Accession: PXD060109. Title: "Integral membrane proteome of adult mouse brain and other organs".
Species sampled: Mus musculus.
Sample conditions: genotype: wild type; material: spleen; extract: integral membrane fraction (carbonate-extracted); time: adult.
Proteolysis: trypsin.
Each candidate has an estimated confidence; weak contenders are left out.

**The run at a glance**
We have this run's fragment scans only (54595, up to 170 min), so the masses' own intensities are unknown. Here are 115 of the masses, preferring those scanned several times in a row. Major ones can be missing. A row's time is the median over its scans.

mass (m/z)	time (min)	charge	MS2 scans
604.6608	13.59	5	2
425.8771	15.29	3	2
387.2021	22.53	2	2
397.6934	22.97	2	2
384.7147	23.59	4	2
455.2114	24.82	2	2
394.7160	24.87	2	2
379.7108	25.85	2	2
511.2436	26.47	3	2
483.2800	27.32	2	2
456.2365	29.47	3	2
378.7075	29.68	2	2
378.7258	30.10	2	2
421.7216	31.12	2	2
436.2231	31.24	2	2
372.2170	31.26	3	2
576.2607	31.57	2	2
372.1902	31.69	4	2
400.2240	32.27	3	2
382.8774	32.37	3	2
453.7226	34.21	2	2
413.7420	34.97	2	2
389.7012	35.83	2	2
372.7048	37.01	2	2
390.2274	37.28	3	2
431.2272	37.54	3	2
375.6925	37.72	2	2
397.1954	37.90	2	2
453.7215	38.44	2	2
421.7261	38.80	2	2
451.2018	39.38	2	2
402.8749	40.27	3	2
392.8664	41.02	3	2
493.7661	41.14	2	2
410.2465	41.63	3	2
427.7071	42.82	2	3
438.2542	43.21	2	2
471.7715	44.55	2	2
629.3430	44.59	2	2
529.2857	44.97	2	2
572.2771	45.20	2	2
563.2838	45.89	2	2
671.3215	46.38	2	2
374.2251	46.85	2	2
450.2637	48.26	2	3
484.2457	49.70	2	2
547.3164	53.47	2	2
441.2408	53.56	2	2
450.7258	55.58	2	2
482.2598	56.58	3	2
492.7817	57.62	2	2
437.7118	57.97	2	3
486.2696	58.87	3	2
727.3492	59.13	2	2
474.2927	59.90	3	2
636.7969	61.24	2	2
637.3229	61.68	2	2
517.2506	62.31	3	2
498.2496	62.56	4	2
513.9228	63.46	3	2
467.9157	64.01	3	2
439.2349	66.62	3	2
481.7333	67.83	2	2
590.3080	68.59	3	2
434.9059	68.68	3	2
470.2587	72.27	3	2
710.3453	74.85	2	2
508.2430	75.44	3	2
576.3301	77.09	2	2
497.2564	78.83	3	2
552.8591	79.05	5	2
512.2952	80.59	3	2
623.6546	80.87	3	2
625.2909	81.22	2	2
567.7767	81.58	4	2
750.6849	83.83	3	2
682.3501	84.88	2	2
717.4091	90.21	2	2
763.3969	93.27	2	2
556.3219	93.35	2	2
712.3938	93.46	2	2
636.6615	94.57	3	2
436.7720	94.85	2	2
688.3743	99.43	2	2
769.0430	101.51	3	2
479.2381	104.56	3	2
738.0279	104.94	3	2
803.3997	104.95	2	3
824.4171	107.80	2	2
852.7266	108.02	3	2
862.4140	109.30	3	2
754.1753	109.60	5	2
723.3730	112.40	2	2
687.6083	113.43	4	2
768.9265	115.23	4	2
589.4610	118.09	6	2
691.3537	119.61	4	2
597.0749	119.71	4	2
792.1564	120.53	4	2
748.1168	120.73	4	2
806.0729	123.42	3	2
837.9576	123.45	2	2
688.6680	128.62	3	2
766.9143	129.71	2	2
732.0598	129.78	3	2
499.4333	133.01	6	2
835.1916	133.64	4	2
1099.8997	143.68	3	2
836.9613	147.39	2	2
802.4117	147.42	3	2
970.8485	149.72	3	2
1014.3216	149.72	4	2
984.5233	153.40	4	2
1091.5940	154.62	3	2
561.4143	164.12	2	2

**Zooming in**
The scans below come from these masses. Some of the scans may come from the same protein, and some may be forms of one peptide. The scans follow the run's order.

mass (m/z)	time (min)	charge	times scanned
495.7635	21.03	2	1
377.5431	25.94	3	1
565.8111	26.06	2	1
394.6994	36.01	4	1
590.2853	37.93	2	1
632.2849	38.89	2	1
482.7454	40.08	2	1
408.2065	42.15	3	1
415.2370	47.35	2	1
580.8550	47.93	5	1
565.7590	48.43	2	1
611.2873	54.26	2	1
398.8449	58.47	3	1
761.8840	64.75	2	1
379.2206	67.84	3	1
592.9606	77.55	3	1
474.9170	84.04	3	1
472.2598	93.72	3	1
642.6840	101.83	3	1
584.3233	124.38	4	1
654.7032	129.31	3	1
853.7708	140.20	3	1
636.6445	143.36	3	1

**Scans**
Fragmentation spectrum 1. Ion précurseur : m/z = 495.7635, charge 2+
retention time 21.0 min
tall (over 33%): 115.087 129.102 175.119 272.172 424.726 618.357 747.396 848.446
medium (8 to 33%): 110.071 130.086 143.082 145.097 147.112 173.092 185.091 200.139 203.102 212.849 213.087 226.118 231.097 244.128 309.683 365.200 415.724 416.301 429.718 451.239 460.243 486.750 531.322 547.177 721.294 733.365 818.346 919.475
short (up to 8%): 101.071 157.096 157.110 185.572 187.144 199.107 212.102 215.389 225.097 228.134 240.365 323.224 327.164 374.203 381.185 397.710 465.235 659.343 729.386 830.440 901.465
Ion assignments:
| m/z | ion |
|---|---|
| 175.119 | y1+ |
| 416.301 | y3+ |
| 531.322 | y4+ |
| 618.357 | y5+ |
| 309.683 | y5++ |
| 747.396 | y6+ |
| 374.203 | y6++ |
| 848.446 | y7+ |
| 424.726 | y7++ |
| 919.475 | y8+ |
| 460.243 | y8++ |
| 143.082 | b2+ |
| 244.128 | b3+ |
| 157.110 | y1-H2O+ |
| 729.386 | y6-H2O+ |
| 365.200 | y6-H2O++ |
| 830.440 | y7-H2O+ |
| 415.724 | y7-H2O++ |
| 901.465 | y8-H2O+ |
| 451.239 | y8-H2O++ |
| 226.118 | b3-H2O+ |
| 115.087 | a2+ |
| 486.750 | prec-H2O++ |
| 145.097 | internal-AT-CO |
| 173.092 | internal-AT |
| 203.102 | internal-TE-CO |
| 213.087 | internal-TE-H2O |
| 231.097 | internal-TE |
Hits:
  AATESDLKR - 0.99

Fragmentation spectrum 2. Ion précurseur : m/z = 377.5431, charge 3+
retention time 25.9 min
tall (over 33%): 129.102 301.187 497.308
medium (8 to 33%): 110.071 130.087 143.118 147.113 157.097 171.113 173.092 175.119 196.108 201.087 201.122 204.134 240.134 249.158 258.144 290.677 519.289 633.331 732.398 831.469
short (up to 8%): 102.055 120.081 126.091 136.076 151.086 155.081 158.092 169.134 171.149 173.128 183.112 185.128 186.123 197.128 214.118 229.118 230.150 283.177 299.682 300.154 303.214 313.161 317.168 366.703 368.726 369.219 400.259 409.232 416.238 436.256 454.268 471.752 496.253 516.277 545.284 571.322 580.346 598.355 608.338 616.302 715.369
Ion assignments:
| m/z | ion |
|---|---|
| 175.119 | y1+ |
| 303.214 | y2+ |
| 519.289 | y4+ |
| 633.331 | y5+ |
| 317.168 | y5++ |
| 732.398 | y6+ |
| 366.703 | y6++ |
| 831.469 | y7+ |
| 416.238 | y7++ |
| 516.277 | y9++ |
| 171.113 | b2+ |
| 300.154 | b3+ |
| 158.092 | y1-NH3+ |
| 616.302 | y5-NH3+ |
| 715.369 | y6-NH3+ |
| 471.752 | y8-H2O++ |
| 143.118 | a2+ |
| 102.055 | Imm-E |
Hits:
  VAEVVNSEKR - 0.99

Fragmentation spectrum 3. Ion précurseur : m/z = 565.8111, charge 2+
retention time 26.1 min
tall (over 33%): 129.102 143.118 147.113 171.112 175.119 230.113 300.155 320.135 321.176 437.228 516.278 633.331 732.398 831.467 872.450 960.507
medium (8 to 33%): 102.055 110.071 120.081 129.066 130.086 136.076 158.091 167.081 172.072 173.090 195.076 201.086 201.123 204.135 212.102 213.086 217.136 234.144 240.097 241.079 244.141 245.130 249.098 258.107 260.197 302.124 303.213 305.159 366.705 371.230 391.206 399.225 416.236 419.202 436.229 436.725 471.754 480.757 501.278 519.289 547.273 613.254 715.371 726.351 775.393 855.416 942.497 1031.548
The same neutral mass as scan 2, at another charge and at about the same time. Recurring here: scan 2's y2+, y4+, y5+, y6+, y6++, y7+, y7++ and y9++.
Ion assignments:
| m/z | ion |
|---|---|
| 175.119 | y1+ |
| 303.213 | y2+ |
| 519.289 | y4+ |
| 633.331 | y5+ |
| 732.398 | y6+ |
| 366.705 | y6++ |
| 831.467 | y7+ |
| 416.236 | y7++ |
| 960.507 | y8+ |
| 480.757 | y8++ |
| 1031.548 | y9+ |
| 516.278 | y9++ |
| 171.112 | b2+ |
| 300.155 | b3+ |
| 399.225 | b4+ |
| 158.091 | y1-NH3+ |
| 501.278 | y4-H2O+ |
| 715.371 | y6-NH3+ |
| 942.497 | y8-H2O+ |
| 471.754 | y8-H2O++ |
| 143.118 | a2+ |
| 371.230 | a4+ |
| 173.090 | internal-AE-CO |
| 201.086 | internal-AE |
| 102.055 | Imm-E |
Hits:
  VAEVVNSEKR - 0.99

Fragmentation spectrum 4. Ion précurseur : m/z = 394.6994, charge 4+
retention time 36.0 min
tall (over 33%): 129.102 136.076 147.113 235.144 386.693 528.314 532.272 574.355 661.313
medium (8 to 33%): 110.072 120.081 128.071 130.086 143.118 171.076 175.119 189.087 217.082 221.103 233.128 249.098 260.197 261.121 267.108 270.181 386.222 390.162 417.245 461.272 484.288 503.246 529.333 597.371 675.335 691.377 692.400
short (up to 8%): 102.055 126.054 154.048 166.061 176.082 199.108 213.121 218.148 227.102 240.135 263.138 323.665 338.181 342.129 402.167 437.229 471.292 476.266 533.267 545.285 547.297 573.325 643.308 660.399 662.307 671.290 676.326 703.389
Ion assignments:
| m/z | ion |
|---|---|
| 147.113 | y1+ |
| 260.197 | y2+ |
| 484.288 | y4+ |
| 597.371 | y5+ |
| 437.229 | y11+++ |
| 267.108 | b2+ |
| 129.102 | y1-H2O+ |
| 130.086 | y1-NH3+ |
| 476.266 | y8-NH3++ |
| 249.098 | b2-H2O+ |
| 102.055 | a1+ |
| 110.072 | Imm-H |
Hits:
  EHPEDQDKLSHLK - 0.90

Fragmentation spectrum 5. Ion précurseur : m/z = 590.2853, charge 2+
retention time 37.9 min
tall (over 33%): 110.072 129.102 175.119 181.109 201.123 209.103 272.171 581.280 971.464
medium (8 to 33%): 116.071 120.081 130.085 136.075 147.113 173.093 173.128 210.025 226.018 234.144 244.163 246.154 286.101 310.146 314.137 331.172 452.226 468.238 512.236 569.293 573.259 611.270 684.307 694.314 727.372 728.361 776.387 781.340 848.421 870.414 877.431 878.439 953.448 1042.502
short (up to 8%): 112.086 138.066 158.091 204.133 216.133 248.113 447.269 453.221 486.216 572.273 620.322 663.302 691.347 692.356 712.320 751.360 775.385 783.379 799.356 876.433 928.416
Ion assignments:
| m/z | ion |
|---|---|
| 147.113 | y1+ |
| 234.144 | y2+ |
| 468.238 | y4+ |
| 569.293 | y5+ |
| 684.307 | y6+ |
| 783.379 | y7+ |
| 870.414 | y8+ |
| 971.464 | y9+ |
| 1042.502 | y10+ |
| 209.103 | b2+ |
| 310.146 | b3+ |
| 611.270 | b6+ |
| 712.320 | b7+ |
| 799.356 | b8+ |
| 129.102 | y1-H2O+ |
| 130.085 | y1-NH3+ |
| 216.133 | y2-H2O+ |
| 953.448 | y9-H2O+ |
| 694.314 | b7-H2O+ |
| 781.340 | b8-H2O+ |
| 928.416 | b9-H2O+ |
| 181.109 | a2+ |
| 581.280 | prec-H2O++ |
| 173.093 | internal-AT |
| 110.072 | Imm-H |
| 120.081 | Imm-F |
Hits:
  HATSVDTSFSK - 0.99
Looks chimeric with: SSRPAIDYNR (2+), giving y1+ 175.119, b3+ 331.172, y3+ 452.226, b7+ 727.372, y7+ 848.421

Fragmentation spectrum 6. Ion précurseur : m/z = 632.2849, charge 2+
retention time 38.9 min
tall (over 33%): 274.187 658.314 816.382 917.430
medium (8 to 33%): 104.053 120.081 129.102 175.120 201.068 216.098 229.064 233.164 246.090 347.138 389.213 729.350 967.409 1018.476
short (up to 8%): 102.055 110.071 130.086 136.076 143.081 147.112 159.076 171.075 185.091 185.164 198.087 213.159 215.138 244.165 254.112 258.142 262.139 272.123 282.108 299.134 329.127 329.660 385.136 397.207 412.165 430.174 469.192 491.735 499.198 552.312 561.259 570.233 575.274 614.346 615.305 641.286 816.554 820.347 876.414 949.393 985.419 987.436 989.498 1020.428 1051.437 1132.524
Ion assignments:
| m/z | ion |
|---|---|
| 175.120 | y1+ |
| 274.187 | y2+ |
| 389.213 | y3+ |
| 561.259 | y5+ |
| 658.314 | y6+ |
| 329.660 | y6++ |
| 729.350 | y7+ |
| 816.382 | y8+ |
| 917.430 | y9+ |
| 1018.476 | y10+ |
| 1132.524 | y11+ |
| 246.090 | b2+ |
| 347.138 | b3+ |
| 641.286 | y6-NH3+ |
| 229.064 | b2-NH3+ |
| 329.127 | b3-H2O+ |
| 430.174 | b4-H2O+ |
| 159.076 | internal-SA |
| 198.087 | internal-NT-H2O |
| 216.098 | internal-NT |
| 385.136 | internal-PGDD |
| 104.053 | Imm-M |
Hits:
  MNTTSAPGDDVR - 0.99

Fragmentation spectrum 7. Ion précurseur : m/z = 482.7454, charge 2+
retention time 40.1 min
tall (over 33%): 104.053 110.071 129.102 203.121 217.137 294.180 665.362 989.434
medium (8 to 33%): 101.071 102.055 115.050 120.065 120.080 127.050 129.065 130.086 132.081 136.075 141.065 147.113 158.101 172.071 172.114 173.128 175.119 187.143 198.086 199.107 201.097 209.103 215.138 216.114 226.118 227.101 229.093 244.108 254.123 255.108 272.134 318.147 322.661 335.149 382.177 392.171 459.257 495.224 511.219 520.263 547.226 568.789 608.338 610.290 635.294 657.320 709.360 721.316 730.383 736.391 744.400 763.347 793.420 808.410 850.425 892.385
Ion assignments:
| m/z | ion |
|---|---|
| 147.113 | y1+ |
| 294.180 | y2+ |
| 608.338 | y6+ |
| 665.362 | y7+ |
| 736.391 | y8+ |
| 793.420 | y9+ |
| 115.050 | b2+ |
| 172.071 | b3+ |
| 229.093 | b4+ |
| 129.102 | y1-H2O+ |
| 130.086 | y1-NH3+ |
| 201.097 | a4+ |
| 120.080 | Imm-F |
Hits:
  GGGGAGGTGVFK - 0.99
Looks chimeric with: MVSQSHAVVPEGADKGC(cam)R (4+), giving y1+ 175.119, b3+ 318.147, y2+ 335.149, y3+ 392.171, y4+ 520.263, y5+ 635.294, y7+ 763.347

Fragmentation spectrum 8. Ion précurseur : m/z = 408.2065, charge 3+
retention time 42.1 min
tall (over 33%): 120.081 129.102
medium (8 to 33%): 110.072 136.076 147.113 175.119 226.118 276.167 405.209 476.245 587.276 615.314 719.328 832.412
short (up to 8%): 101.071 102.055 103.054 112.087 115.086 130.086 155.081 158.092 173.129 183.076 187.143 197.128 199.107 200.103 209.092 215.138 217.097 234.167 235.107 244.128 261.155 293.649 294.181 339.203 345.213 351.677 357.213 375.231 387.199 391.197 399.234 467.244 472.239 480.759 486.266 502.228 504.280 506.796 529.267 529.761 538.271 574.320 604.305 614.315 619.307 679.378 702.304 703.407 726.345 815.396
Ion assignments:
| m/z | ion |
|---|---|
| 175.119 | y1+ |
| 276.167 | y2+ |
| 405.209 | y3+ |
| 476.245 | y4+ |
| 604.305 | y5+ |
| 719.328 | y6+ |
| 832.412 | y7+ |
| 480.759 | y8++ |
| 538.271 | y9++ |
| 391.197 | b3+ |
| 504.280 | b4+ |
| 619.307 | b5+ |
| 158.092 | y1-NH3+ |
| 387.199 | y3-H2O+ |
| 587.276 | y5-NH3+ |
| 293.649 | y5-H2O++ |
| 702.304 | y6-NH3+ |
| 529.267 | y9-H2O++ |
| 529.761 | y9-NH3++ |
| 486.266 | b4-H2O+ |
| 244.128 | b4-NH3++ |
| 235.107 | a2+ |
| 200.103 | internal-QA |
| 357.213 | internal-DKL |
| 472.239 | internal-DKLD |
| 101.071 | Imm-Q |
| 102.055 | Imm-E |
| 112.087 | Imm-R-NH3 |
| 120.081 | Imm-F |
Hits:
  FDKLDQAETR - 0.99

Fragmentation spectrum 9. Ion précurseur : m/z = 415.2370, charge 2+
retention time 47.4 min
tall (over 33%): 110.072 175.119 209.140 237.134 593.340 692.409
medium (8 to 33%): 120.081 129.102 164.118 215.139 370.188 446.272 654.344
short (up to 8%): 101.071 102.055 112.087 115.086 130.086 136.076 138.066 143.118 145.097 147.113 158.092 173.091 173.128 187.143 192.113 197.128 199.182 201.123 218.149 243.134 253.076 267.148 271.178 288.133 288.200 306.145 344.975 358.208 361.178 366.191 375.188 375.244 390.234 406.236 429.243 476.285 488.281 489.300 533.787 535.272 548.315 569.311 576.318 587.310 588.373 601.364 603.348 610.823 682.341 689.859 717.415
Ion assignments:
| m/z | ion |
|---|---|
| 175.119 | y1+ |
| 288.200 | y2+ |
| 446.272 | y4+ |
| 593.340 | y5+ |
| 692.409 | y6+ |
| 237.134 | b2+ |
| 158.092 | y1-NH3+ |
| 271.178 | y2-NH3+ |
| 358.208 | y3-NH3+ |
| 429.243 | y4-NH3+ |
| 576.318 | y5-NH3+ |
| 366.191 | b3-H2O+ |
| 209.140 | a2+ |
| 406.236 | prec-H2O++ |
| 173.128 | internal-SL-CO |
| 201.123 | internal-SL |
| 288.133 | internal-FAS-H2O |
| 306.145 | internal-FAS |
| 110.072 | Imm-H |
| 112.087 | Imm-R-NH3 |
| 120.081 | Imm-F |
Hits:
  HVFASLR - 0.99

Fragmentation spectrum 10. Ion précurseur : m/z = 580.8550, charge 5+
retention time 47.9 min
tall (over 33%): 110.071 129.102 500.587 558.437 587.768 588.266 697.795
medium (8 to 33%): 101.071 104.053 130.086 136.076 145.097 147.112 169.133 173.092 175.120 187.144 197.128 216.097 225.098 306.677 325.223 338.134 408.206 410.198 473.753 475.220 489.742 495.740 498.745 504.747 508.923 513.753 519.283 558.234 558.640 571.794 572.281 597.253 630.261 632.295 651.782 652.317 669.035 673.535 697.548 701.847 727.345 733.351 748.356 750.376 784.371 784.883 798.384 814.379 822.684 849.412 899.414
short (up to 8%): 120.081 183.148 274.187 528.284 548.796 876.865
Ion assignments:
| m/z | ion |
|---|---|
| 147.112 | y1+ |
| 408.206 | y4+ |
| 632.295 | y6+ |
| 733.351 | y7+ |
| 475.220 | y9++ |
| 597.253 | y11++ |
| 630.261 | y17+++ |
| 822.684 | y22+++ |
| 798.384 | b7+ |
| 129.102 | y1-H2O+ |
| 130.086 | y1-NH3+ |
| 183.148 | a2+ |
| 110.071 | Imm-H |
| 120.081 | Imm-F |
Hits:
  LPSHSFEVDHEDADKDEDTTSHSSSK - 0.90

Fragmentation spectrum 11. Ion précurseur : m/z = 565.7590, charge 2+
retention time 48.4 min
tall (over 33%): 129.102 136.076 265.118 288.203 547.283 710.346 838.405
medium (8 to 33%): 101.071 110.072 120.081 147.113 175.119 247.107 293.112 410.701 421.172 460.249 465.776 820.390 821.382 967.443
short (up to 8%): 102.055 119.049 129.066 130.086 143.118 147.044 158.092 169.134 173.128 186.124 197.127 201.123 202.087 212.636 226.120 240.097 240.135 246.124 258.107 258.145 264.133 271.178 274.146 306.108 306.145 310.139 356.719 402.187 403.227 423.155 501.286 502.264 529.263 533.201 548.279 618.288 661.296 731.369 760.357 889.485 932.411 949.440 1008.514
Ion assignments:
| m/z | ion |
|---|---|
| 175.119 | y1+ |
| 288.203 | y2+ |
| 403.227 | y3+ |
| 460.249 | y4+ |
| 547.283 | y5+ |
| 274.146 | y5++ |
| 710.346 | y6+ |
| 838.405 | y7+ |
| 967.443 | y8+ |
| 293.112 | b2+ |
| 421.172 | b3+ |
| 158.092 | y1-NH3+ |
| 271.178 | y2-NH3+ |
| 820.390 | y7-H2O+ |
| 821.382 | y7-NH3+ |
| 410.701 | y7-H2O++ |
| 949.440 | y8-H2O+ |
| 265.118 | a2+ |
| 240.097 | internal-EQ-H2O |
| 258.107 | internal-EQ |
| 101.071 | Imm-Q |
| 102.055 | Imm-E |
| 136.076 | Imm-Y |
Hits:
  YEQYSGDIR - 0.99

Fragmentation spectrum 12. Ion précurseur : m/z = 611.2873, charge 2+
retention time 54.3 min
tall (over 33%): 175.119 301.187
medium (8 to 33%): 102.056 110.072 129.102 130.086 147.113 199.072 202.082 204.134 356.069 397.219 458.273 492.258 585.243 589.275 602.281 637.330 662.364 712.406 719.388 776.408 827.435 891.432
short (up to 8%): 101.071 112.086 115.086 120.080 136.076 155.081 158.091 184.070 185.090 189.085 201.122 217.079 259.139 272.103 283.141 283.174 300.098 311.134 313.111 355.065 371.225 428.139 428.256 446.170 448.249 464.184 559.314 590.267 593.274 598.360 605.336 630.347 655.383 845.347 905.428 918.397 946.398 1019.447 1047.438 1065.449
Ion assignments:
| m/z | ion |
|---|---|
| 175.119 | y1+ |
| 637.330 | y5+ |
| 397.219 | y6++ |
| 300.098 | b3+ |
| 585.243 | b5+ |
| 845.347 | b7+ |
| 946.398 | b8+ |
| 1047.438 | b9+ |
| 158.091 | y1-NH3+ |
| 259.139 | y2-NH3+ |
| 776.408 | y6-NH3+ |
| 905.428 | y7-NH3+ |
| 272.103 | a3+ |
| 602.281 | prec-H2O++ |
| 102.056 | Imm-E |
| 112.086 | Imm-R-NH3 |
| 136.076 | Imm-Y |
Hits:
  C(pyrocam)GVERPYTTR - 0.70
  anything else - 0.30

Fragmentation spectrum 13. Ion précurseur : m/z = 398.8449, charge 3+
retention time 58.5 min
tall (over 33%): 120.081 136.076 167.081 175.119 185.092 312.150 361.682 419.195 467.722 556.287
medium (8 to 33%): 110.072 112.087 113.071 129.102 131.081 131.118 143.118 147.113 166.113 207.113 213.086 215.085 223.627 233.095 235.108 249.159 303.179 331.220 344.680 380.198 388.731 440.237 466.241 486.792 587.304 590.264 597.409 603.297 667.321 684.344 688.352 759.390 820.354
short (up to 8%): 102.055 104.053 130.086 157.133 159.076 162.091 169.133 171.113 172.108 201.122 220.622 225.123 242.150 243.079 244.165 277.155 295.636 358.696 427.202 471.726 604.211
Ion assignments:
| m/z | ion |
|---|---|
| 175.119 | y1+ |
| 331.220 | y2+ |
| 166.113 | y2++ |
| 223.627 | y3++ |
| 361.682 | y5++ |
| 419.195 | y6++ |
| 467.722 | y7++ |
| 312.150 | y7+++ |
| 820.354 | y6-NH3+ |
| 243.079 | b2-H2O+ |
| 102.055 | a1+ |
| 233.095 | a2+ |
| 104.053 | Imm-M |
| 112.087 | Imm-R-NH3 |
| 120.081 | Imm-F |
Hits:
  EMPDFEDRR - 0.99
Looks chimeric with: GTYLATFHQR (3+), giving b2+ 159.076, y2+ 303.179, y3+ 440.237, y4+ 587.304, y5+ 688.352, y6+ 759.390

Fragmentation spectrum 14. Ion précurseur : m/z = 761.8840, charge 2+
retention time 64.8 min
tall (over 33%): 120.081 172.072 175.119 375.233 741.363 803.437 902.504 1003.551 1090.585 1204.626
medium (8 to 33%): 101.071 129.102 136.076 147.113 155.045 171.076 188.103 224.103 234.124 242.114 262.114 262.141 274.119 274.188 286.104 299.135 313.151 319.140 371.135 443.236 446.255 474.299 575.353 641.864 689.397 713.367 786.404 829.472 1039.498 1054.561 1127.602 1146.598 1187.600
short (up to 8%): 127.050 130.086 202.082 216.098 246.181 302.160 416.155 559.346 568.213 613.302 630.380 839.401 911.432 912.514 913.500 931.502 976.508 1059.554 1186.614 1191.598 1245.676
Ion assignments:
| m/z | ion |
|---|---|
| 175.119 | y1+ |
| 274.188 | y2+ |
| 375.233 | y3+ |
| 474.299 | y4+ |
| 575.353 | y5+ |
| 689.397 | y6+ |
| 803.437 | y7+ |
| 902.504 | y8+ |
| 1003.551 | y9+ |
| 1090.585 | y10+ |
| 1204.626 | y11+ |
| 172.072 | b2+ |
| 319.140 | b3+ |
| 786.404 | y7-NH3+ |
| 1186.614 | y11-H2O+ |
| 1187.600 | y11-NH3+ |
| 155.045 | b2-NH3+ |
| 416.155 | b4-NH3+ |
| 188.103 | internal-NT-CO |
| 202.082 | internal-NS |
| 216.098 | internal-NT |
| 120.081 | Imm-F |
Hits:
  GNFNSTVNNTVTVR - 0.99

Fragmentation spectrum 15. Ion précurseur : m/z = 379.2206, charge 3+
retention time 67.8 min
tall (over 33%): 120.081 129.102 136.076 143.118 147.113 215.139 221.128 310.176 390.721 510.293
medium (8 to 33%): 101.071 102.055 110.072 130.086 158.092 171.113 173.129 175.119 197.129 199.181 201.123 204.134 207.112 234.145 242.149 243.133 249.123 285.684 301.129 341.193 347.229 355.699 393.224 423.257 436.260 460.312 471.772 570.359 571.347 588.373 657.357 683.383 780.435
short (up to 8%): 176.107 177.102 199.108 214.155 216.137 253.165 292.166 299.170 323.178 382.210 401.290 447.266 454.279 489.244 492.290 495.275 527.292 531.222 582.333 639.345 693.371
Ion assignments:
| m/z | ion |
|---|---|
| 147.113 | y1+ |
| 204.134 | y2+ |
| 341.193 | y3+ |
| 454.279 | y4+ |
| 582.333 | y5+ |
| 683.383 | y6+ |
| 780.435 | y7+ |
| 390.721 | y7++ |
| 447.266 | y8++ |
| 243.133 | b2+ |
| 495.275 | b9++ |
| 129.102 | y1-H2O+ |
| 130.086 | y1-NH3+ |
| 382.210 | y7-NH3++ |
| 215.139 | a2+ |
| 101.071 | Imm-Q |
| 102.055 | Imm-E |
| 110.072 | Imm-H |
Hits:
  IELPTQLHGK - 0.99

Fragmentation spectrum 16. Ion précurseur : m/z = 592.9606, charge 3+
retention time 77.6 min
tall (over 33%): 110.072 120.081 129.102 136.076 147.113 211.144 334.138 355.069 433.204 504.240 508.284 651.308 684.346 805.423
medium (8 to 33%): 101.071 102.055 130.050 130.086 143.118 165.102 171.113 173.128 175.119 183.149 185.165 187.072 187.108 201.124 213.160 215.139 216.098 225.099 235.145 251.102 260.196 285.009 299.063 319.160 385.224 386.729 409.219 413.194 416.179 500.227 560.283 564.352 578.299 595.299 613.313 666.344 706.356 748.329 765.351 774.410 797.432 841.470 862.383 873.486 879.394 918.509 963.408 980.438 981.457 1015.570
Ion assignments:
| m/z | ion |
|---|---|
| 147.113 | y1+ |
| 319.160 | y3+ |
| 433.204 | y4+ |
| 504.240 | y5+ |
| 651.308 | y6+ |
| 765.351 | y7+ |
| 879.394 | y8+ |
| 980.438 | y9+ |
| 413.194 | b3+ |
| 500.227 | b4+ |
| 613.313 | b5+ |
| 684.346 | b6+ |
| 797.432 | b7+ |
| 129.102 | y1-H2O+ |
| 130.086 | y1-NH3+ |
| 416.179 | y4-NH3+ |
| 748.329 | y7-NH3+ |
| 963.408 | y9-NH3+ |
| 595.299 | b5-H2O+ |
| 173.128 | internal-SL-CO |
| 201.124 | internal-SL |
| 215.139 | internal-IT |
| 216.098 | internal-TN |
| 225.099 | internal-HS |
| 409.219 | internal-HSLA |
| 101.071 | Imm-Q |
| 110.072 | Imm-H |
| 120.081 | Imm-F |
Hits:
  FQHSLAITNNFANGDK - 0.99

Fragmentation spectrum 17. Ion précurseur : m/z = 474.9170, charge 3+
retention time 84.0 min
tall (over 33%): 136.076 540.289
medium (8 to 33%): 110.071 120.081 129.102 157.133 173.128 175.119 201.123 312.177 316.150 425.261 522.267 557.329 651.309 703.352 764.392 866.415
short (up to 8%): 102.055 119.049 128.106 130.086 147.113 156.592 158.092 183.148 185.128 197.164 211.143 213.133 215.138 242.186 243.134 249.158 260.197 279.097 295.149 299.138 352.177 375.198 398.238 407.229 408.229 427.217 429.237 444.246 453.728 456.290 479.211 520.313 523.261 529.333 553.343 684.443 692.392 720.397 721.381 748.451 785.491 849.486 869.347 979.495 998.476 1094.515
Ion assignments:
| m/z | ion |
|---|---|
| 175.119 | y1+ |
| 312.177 | y2+ |
| 156.592 | y2++ |
| 425.261 | y3+ |
| 213.133 | y3++ |
| 540.289 | y4+ |
| 703.352 | y5+ |
| 352.177 | y5++ |
| 866.415 | y6+ |
| 979.495 | y7+ |
| 1094.515 | y8+ |
| 242.186 | b2+ |
| 444.246 | b4+ |
| 557.329 | b5+ |
| 720.397 | b6+ |
| 998.476 | b8+ |
| 158.092 | y1-NH3+ |
| 295.149 | y2-NH3+ |
| 408.229 | y3-NH3+ |
| 523.261 | y4-NH3+ |
| 427.217 | b4-NH3+ |
| 529.333 | a5+ |
| 692.392 | a6+ |
| 173.128 | internal-LS-CO |
| 201.123 | internal-LS |
| 279.097 | internal-YD |
| 316.150 | internal-LSD |
| 429.237 | internal-LSDL |
| 479.211 | internal-SDLY |
| 110.071 | Imm-H |
| 136.076 | Imm-Y |
Hits:
  KLSDLYYDIHR - 0.99

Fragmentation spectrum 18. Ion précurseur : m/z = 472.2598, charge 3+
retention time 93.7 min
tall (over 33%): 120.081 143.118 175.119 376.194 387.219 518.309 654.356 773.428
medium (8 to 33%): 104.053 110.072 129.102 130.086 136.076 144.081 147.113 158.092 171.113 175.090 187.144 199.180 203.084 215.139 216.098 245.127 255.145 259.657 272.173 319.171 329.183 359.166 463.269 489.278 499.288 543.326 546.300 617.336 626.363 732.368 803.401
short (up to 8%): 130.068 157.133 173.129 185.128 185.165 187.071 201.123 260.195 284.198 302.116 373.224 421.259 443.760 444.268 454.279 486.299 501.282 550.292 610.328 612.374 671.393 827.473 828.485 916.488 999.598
Ion assignments:
| m/z | ion |
|---|---|
| 175.119 | y1+ |
| 319.171 | y3+ |
| 376.194 | y4+ |
| 489.278 | y5+ |
| 546.300 | y6+ |
| 617.336 | y7+ |
| 732.368 | y8+ |
| 803.401 | y9+ |
| 916.488 | y10+ |
| 171.113 | b2+ |
| 499.288 | b5+ |
| 612.374 | b6+ |
| 158.092 | y1-NH3+ |
| 245.127 | y2-NH3+ |
| 359.166 | y4-NH3+ |
| 143.118 | a2+ |
| 329.183 | internal-SQL |
Hits:
  AVSQLIADAGIGGSR - 0.99

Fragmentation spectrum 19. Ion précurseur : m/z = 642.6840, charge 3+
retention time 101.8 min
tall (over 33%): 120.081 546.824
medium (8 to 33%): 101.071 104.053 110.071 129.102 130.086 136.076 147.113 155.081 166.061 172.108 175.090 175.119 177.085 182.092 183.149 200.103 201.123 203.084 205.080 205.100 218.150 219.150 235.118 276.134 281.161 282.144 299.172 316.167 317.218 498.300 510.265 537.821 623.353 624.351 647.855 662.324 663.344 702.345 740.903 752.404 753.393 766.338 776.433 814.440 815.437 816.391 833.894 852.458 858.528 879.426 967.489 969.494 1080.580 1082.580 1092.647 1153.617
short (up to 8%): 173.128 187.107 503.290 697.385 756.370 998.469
Ion assignments:
| m/z | ion |
|---|---|
| 147.113 | y1+ |
| 218.150 | y2+ |
| 317.218 | y3+ |
| 858.528 | y8+ |
| 498.300 | y9++ |
| 1092.647 | y10+ |
| 546.824 | y10++ |
| 647.855 | y12++ |
| 697.385 | y13++ |
| 740.903 | y14++ |
| 814.440 | y15++ |
| 200.103 | b2+ |
| 299.172 | b3+ |
| 129.102 | y1-H2O+ |
| 130.086 | y1-NH3+ |
| 201.123 | y2-NH3+ |
| 537.821 | y10-H2O++ |
| 182.092 | b2-H2O+ |
| 281.161 | b3-H2O+ |
| 282.144 | b3-NH3+ |
| 702.345 | b7-NH3+ |
| 816.391 | b8-H2O+ |
| 101.071 | a1+ |
| 172.108 | a2+ |
| 187.107 | internal-SV |
| 235.118 | internal-PH |
| 663.344 | internal-PHSEIV |
| 110.071 | Imm-H |
| 120.081 | Imm-F |
Hits:
  QAVFSVSDPHSEIVLVAK - 0.99

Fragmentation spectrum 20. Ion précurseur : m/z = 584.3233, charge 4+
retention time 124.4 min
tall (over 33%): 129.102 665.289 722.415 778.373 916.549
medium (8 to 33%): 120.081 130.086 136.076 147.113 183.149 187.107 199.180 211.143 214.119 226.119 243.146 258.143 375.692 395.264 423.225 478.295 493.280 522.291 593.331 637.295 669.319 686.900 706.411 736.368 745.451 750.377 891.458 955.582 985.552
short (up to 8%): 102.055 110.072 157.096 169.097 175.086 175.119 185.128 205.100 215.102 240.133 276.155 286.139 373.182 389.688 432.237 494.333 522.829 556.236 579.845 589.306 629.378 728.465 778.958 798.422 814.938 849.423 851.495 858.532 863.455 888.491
Ion assignments:
| m/z | ion |
|---|---|
| 147.113 | y1+ |
| 276.155 | y2+ |
| 423.225 | y3+ |
| 522.291 | y4+ |
| 593.331 | y5+ |
| 706.411 | y6+ |
| 916.549 | y8+ |
| 522.829 | y9++ |
| 579.845 | y10++ |
| 629.378 | y11++ |
| 686.900 | y12++ |
| 722.415 | y13++ |
| 778.958 | y14++ |
| 373.182 | b3+ |
| 665.289 | b5+ |
| 778.373 | b6+ |
| 389.688 | b6++ |
| 891.458 | b7+ |
| 814.938 | b14++ |
| 129.102 | y1-H2O+ |
| 130.086 | y1-NH3+ |
| 258.143 | y2-H2O+ |
| 637.295 | a5+ |
| 750.377 | a6+ |
| 183.149 | internal-PI-CO |
| 185.128 | internal-IA |
| 187.107 | internal-DV-CO |
| 211.143 | internal-PI |
| 214.119 | internal-VN |
| 215.102 | internal-DV |
| 243.146 | internal-NK |
| 286.139 | internal-ADV |
| 395.264 | internal-PIIA |
| 494.333 | internal-PIIAV |
| 102.055 | Imm-E |
| 120.081 | Imm-F |
| 136.076 | Imm-Y |
Hits:
  SERYELIADVNKPIIAVFEK - 0.99

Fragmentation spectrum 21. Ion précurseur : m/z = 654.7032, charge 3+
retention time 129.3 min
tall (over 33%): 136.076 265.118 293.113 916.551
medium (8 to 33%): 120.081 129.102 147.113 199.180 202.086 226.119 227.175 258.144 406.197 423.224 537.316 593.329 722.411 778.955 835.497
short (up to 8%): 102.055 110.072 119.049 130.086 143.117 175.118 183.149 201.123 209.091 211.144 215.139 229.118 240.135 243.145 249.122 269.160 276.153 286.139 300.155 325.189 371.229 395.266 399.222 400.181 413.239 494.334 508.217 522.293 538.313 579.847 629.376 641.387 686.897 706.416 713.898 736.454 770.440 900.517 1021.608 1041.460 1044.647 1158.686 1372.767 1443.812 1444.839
Compared with scan 20, the neutral mass is about 372.18 Da lighter. Recurring here: scan 20's y5+, y6+, y8+, y10++, y11++, y12++, y13++ and y14++. Shifted by that mass: scan 20's b5+ to 293.113 (b2+ here), b6+ to 406.197 (b3+ here).
Ion assignments:
| m/z | ion |
|---|---|
| 147.113 | y1+ |
| 276.153 | y2+ |
| 423.224 | y3+ |
| 522.293 | y4+ |
| 593.329 | y5+ |
| 706.416 | y6+ |
| 916.551 | y8+ |
| 1044.647 | y9+ |
| 1158.686 | y10+ |
| 579.847 | y10++ |
| 629.376 | y11++ |
| 1372.767 | y12+ |
| 686.897 | y12++ |
| 1443.812 | y13+ |
| 722.411 | y13++ |
| 778.955 | y14++ |
| 835.497 | y15++ |
| 293.113 | b2+ |
| 406.197 | b3+ |
| 770.440 | b14++ |
| 129.102 | y1-H2O+ |
| 130.086 | y1-NH3+ |
| 258.144 | y2-H2O+ |
| 713.898 | y13-NH3++ |
| 265.118 | a2+ |
| 183.149 | internal-PI-CO |
| 199.180 | internal-LI-CO |
| 211.144 | internal-PI |
| 227.175 | internal-LI |
| 243.145 | internal-NK |
| 286.139 | internal-ADV |
| 300.155 | internal-IAD |
| 395.266 | internal-PIIA |
| 399.222 | internal-IADV |
| 400.181 | internal-ADVN |
| 413.239 | internal-LIAD |
| 494.334 | internal-PIIAV |
| 102.055 | Imm-E |
| 120.081 | Imm-F |
| 136.076 | Imm-Y |
Hits:
  YELIADVNKPIIAVFEK - 0.99

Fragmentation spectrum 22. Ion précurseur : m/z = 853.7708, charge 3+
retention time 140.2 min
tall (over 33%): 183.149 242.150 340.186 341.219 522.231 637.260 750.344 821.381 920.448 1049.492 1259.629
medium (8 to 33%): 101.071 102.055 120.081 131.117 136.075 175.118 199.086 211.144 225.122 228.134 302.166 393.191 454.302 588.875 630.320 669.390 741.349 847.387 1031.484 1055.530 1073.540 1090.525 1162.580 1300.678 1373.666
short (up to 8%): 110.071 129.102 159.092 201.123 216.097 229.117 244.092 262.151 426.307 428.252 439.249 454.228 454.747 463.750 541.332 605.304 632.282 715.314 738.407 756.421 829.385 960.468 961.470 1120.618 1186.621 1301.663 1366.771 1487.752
Ion assignments:
| m/z | ion |
|---|---|
| 175.118 | y1+ |
| 262.151 | y2+ |
| 393.191 | y3+ |
| 522.231 | y4+ |
| 637.260 | y5+ |
| 750.344 | y6+ |
| 821.381 | y7+ |
| 920.448 | y8+ |
| 1049.492 | y9+ |
| 1162.580 | y10+ |
| 1259.629 | y11+ |
| 630.320 | y11++ |
| 1373.666 | y12+ |
| 242.150 | b2+ |
| 341.219 | b3+ |
| 454.302 | b4+ |
| 541.332 | b5+ |
| 669.390 | b6+ |
| 756.421 | b7+ |
| 1073.540 | b10+ |
| 1186.621 | b11+ |
| 1300.678 | b12+ |
| 1031.484 | y9-H2O+ |
| 225.122 | b2-NH3+ |
| 738.407 | b7-H2O+ |
| 1055.530 | b10-H2O+ |
| 426.307 | a4+ |
| 183.149 | internal-PI-CO |
| 201.123 | internal-IS |
| 211.144 | internal-PI |
| 216.097 | internal-SQ |
| 228.134 | internal-QV |
| 229.117 | internal-EV |
| 340.186 | internal-PIE |
| 428.252 | internal-QVIS |
| 454.228 | internal-ELNP |
| 101.071 | Imm-Q |
| 102.055 | Imm-E |
Hits:
  IQVISQSSTELNPIEVAIDEMSR - 0.99

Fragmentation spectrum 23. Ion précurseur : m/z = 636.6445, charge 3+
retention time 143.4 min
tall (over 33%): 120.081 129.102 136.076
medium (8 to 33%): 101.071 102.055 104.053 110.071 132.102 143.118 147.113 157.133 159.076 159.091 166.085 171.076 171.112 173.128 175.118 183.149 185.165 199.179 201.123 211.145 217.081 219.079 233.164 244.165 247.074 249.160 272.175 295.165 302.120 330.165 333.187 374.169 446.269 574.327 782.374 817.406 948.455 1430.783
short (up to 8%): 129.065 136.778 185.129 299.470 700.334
Ion assignments:
| m/z | ion |
|---|---|
| 175.118 | y1+ |
| 333.187 | y3+ |
| 446.269 | y4+ |
| 574.327 | y5+ |
| 817.406 | y7+ |
| 948.455 | y8+ |
| 247.074 | b2+ |
| 219.079 | a2+ |
| 101.071 | Imm-Q |
| 102.055 | Imm-E |
| 104.053 | Imm-M |
Hits:
  DMLSELSAIMNEQITGR - 0.90

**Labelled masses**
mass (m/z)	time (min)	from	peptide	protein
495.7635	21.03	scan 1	AATESDLKR	Dock2
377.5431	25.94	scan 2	VAEVVNSEKR	Dock10
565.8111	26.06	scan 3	VAEVVNSEKR	Dock10
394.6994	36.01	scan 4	EHPEDQDKLSHLK	Dock2
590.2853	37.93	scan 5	HATSVDTSFSK	Dock10
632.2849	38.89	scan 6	MNTTSAPGDDVR	Dock2
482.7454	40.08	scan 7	GGGGAGGTGVFK	Dock10
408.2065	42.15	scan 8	FDKLDQAETR	Dock10
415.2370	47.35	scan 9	HVFASLR	Dock10 (or a close relative)
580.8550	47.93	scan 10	LPSHSFEVDHEDADKDEDTTSHSSSK	Dock10
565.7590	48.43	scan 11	YEQYSGDIR	Dock10
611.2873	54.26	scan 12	C(pyrocam)GVERPYTTR (uncertain)	Dock10, if the peptide is right
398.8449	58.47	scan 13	EMPDFEDRR	Dock2
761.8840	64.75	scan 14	GNFNSTVNNTVTVR	Dock10
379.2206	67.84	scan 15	IELPTQLHGK	Dock10
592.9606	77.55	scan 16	FQHSLAITNNFANGDK	Dock10
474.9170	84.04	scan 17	KLSDLYYDIHR	Dock10
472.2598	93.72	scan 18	AVSQLIADAGIGGSR	Dock10
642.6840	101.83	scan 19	QAVFSVSDPHSEIVLVAK	Dock10
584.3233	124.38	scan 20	SERYELIADVNKPIIAVFEK	Dock10
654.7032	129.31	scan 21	YELIADVNKPIIAVFEK	Dock10
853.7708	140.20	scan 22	IQVISQSSTELNPIEVAIDEMSR	Dock10
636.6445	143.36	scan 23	DMLSELSAIMNEQITGR	Dock10

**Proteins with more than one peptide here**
- Scans 1, 4, 6 and 13: 4 peptides of Dedicator of cytokinesis protein 2 (Dock2, Q8C3J5). These scans cover residues 1387-1398, 1557-1569, 1620-1628 and 1712-1720 of its 1828 residues.
- Scans 2, 3, 5, 7, 8, 9, 10, 11, 14, 15, 16, 17, 18, 19, 20, 21, 22 and 23: 17 peptides of Dedicator of cytokinesis protein 10 (Dock10, Q8BZN6). These scans cover residues 127-135, 147-184, 191-204, 493-510, 748-757, 1254-1264, 1326-1335, 1537-1543, 1613-1643, 1823-1842, 1848-1858, 1863-1872, 2016-2038 and 2136-2152 of its 2187 residues. 1 of the peptides could also come from a close relative. Scan 12 may belong here too.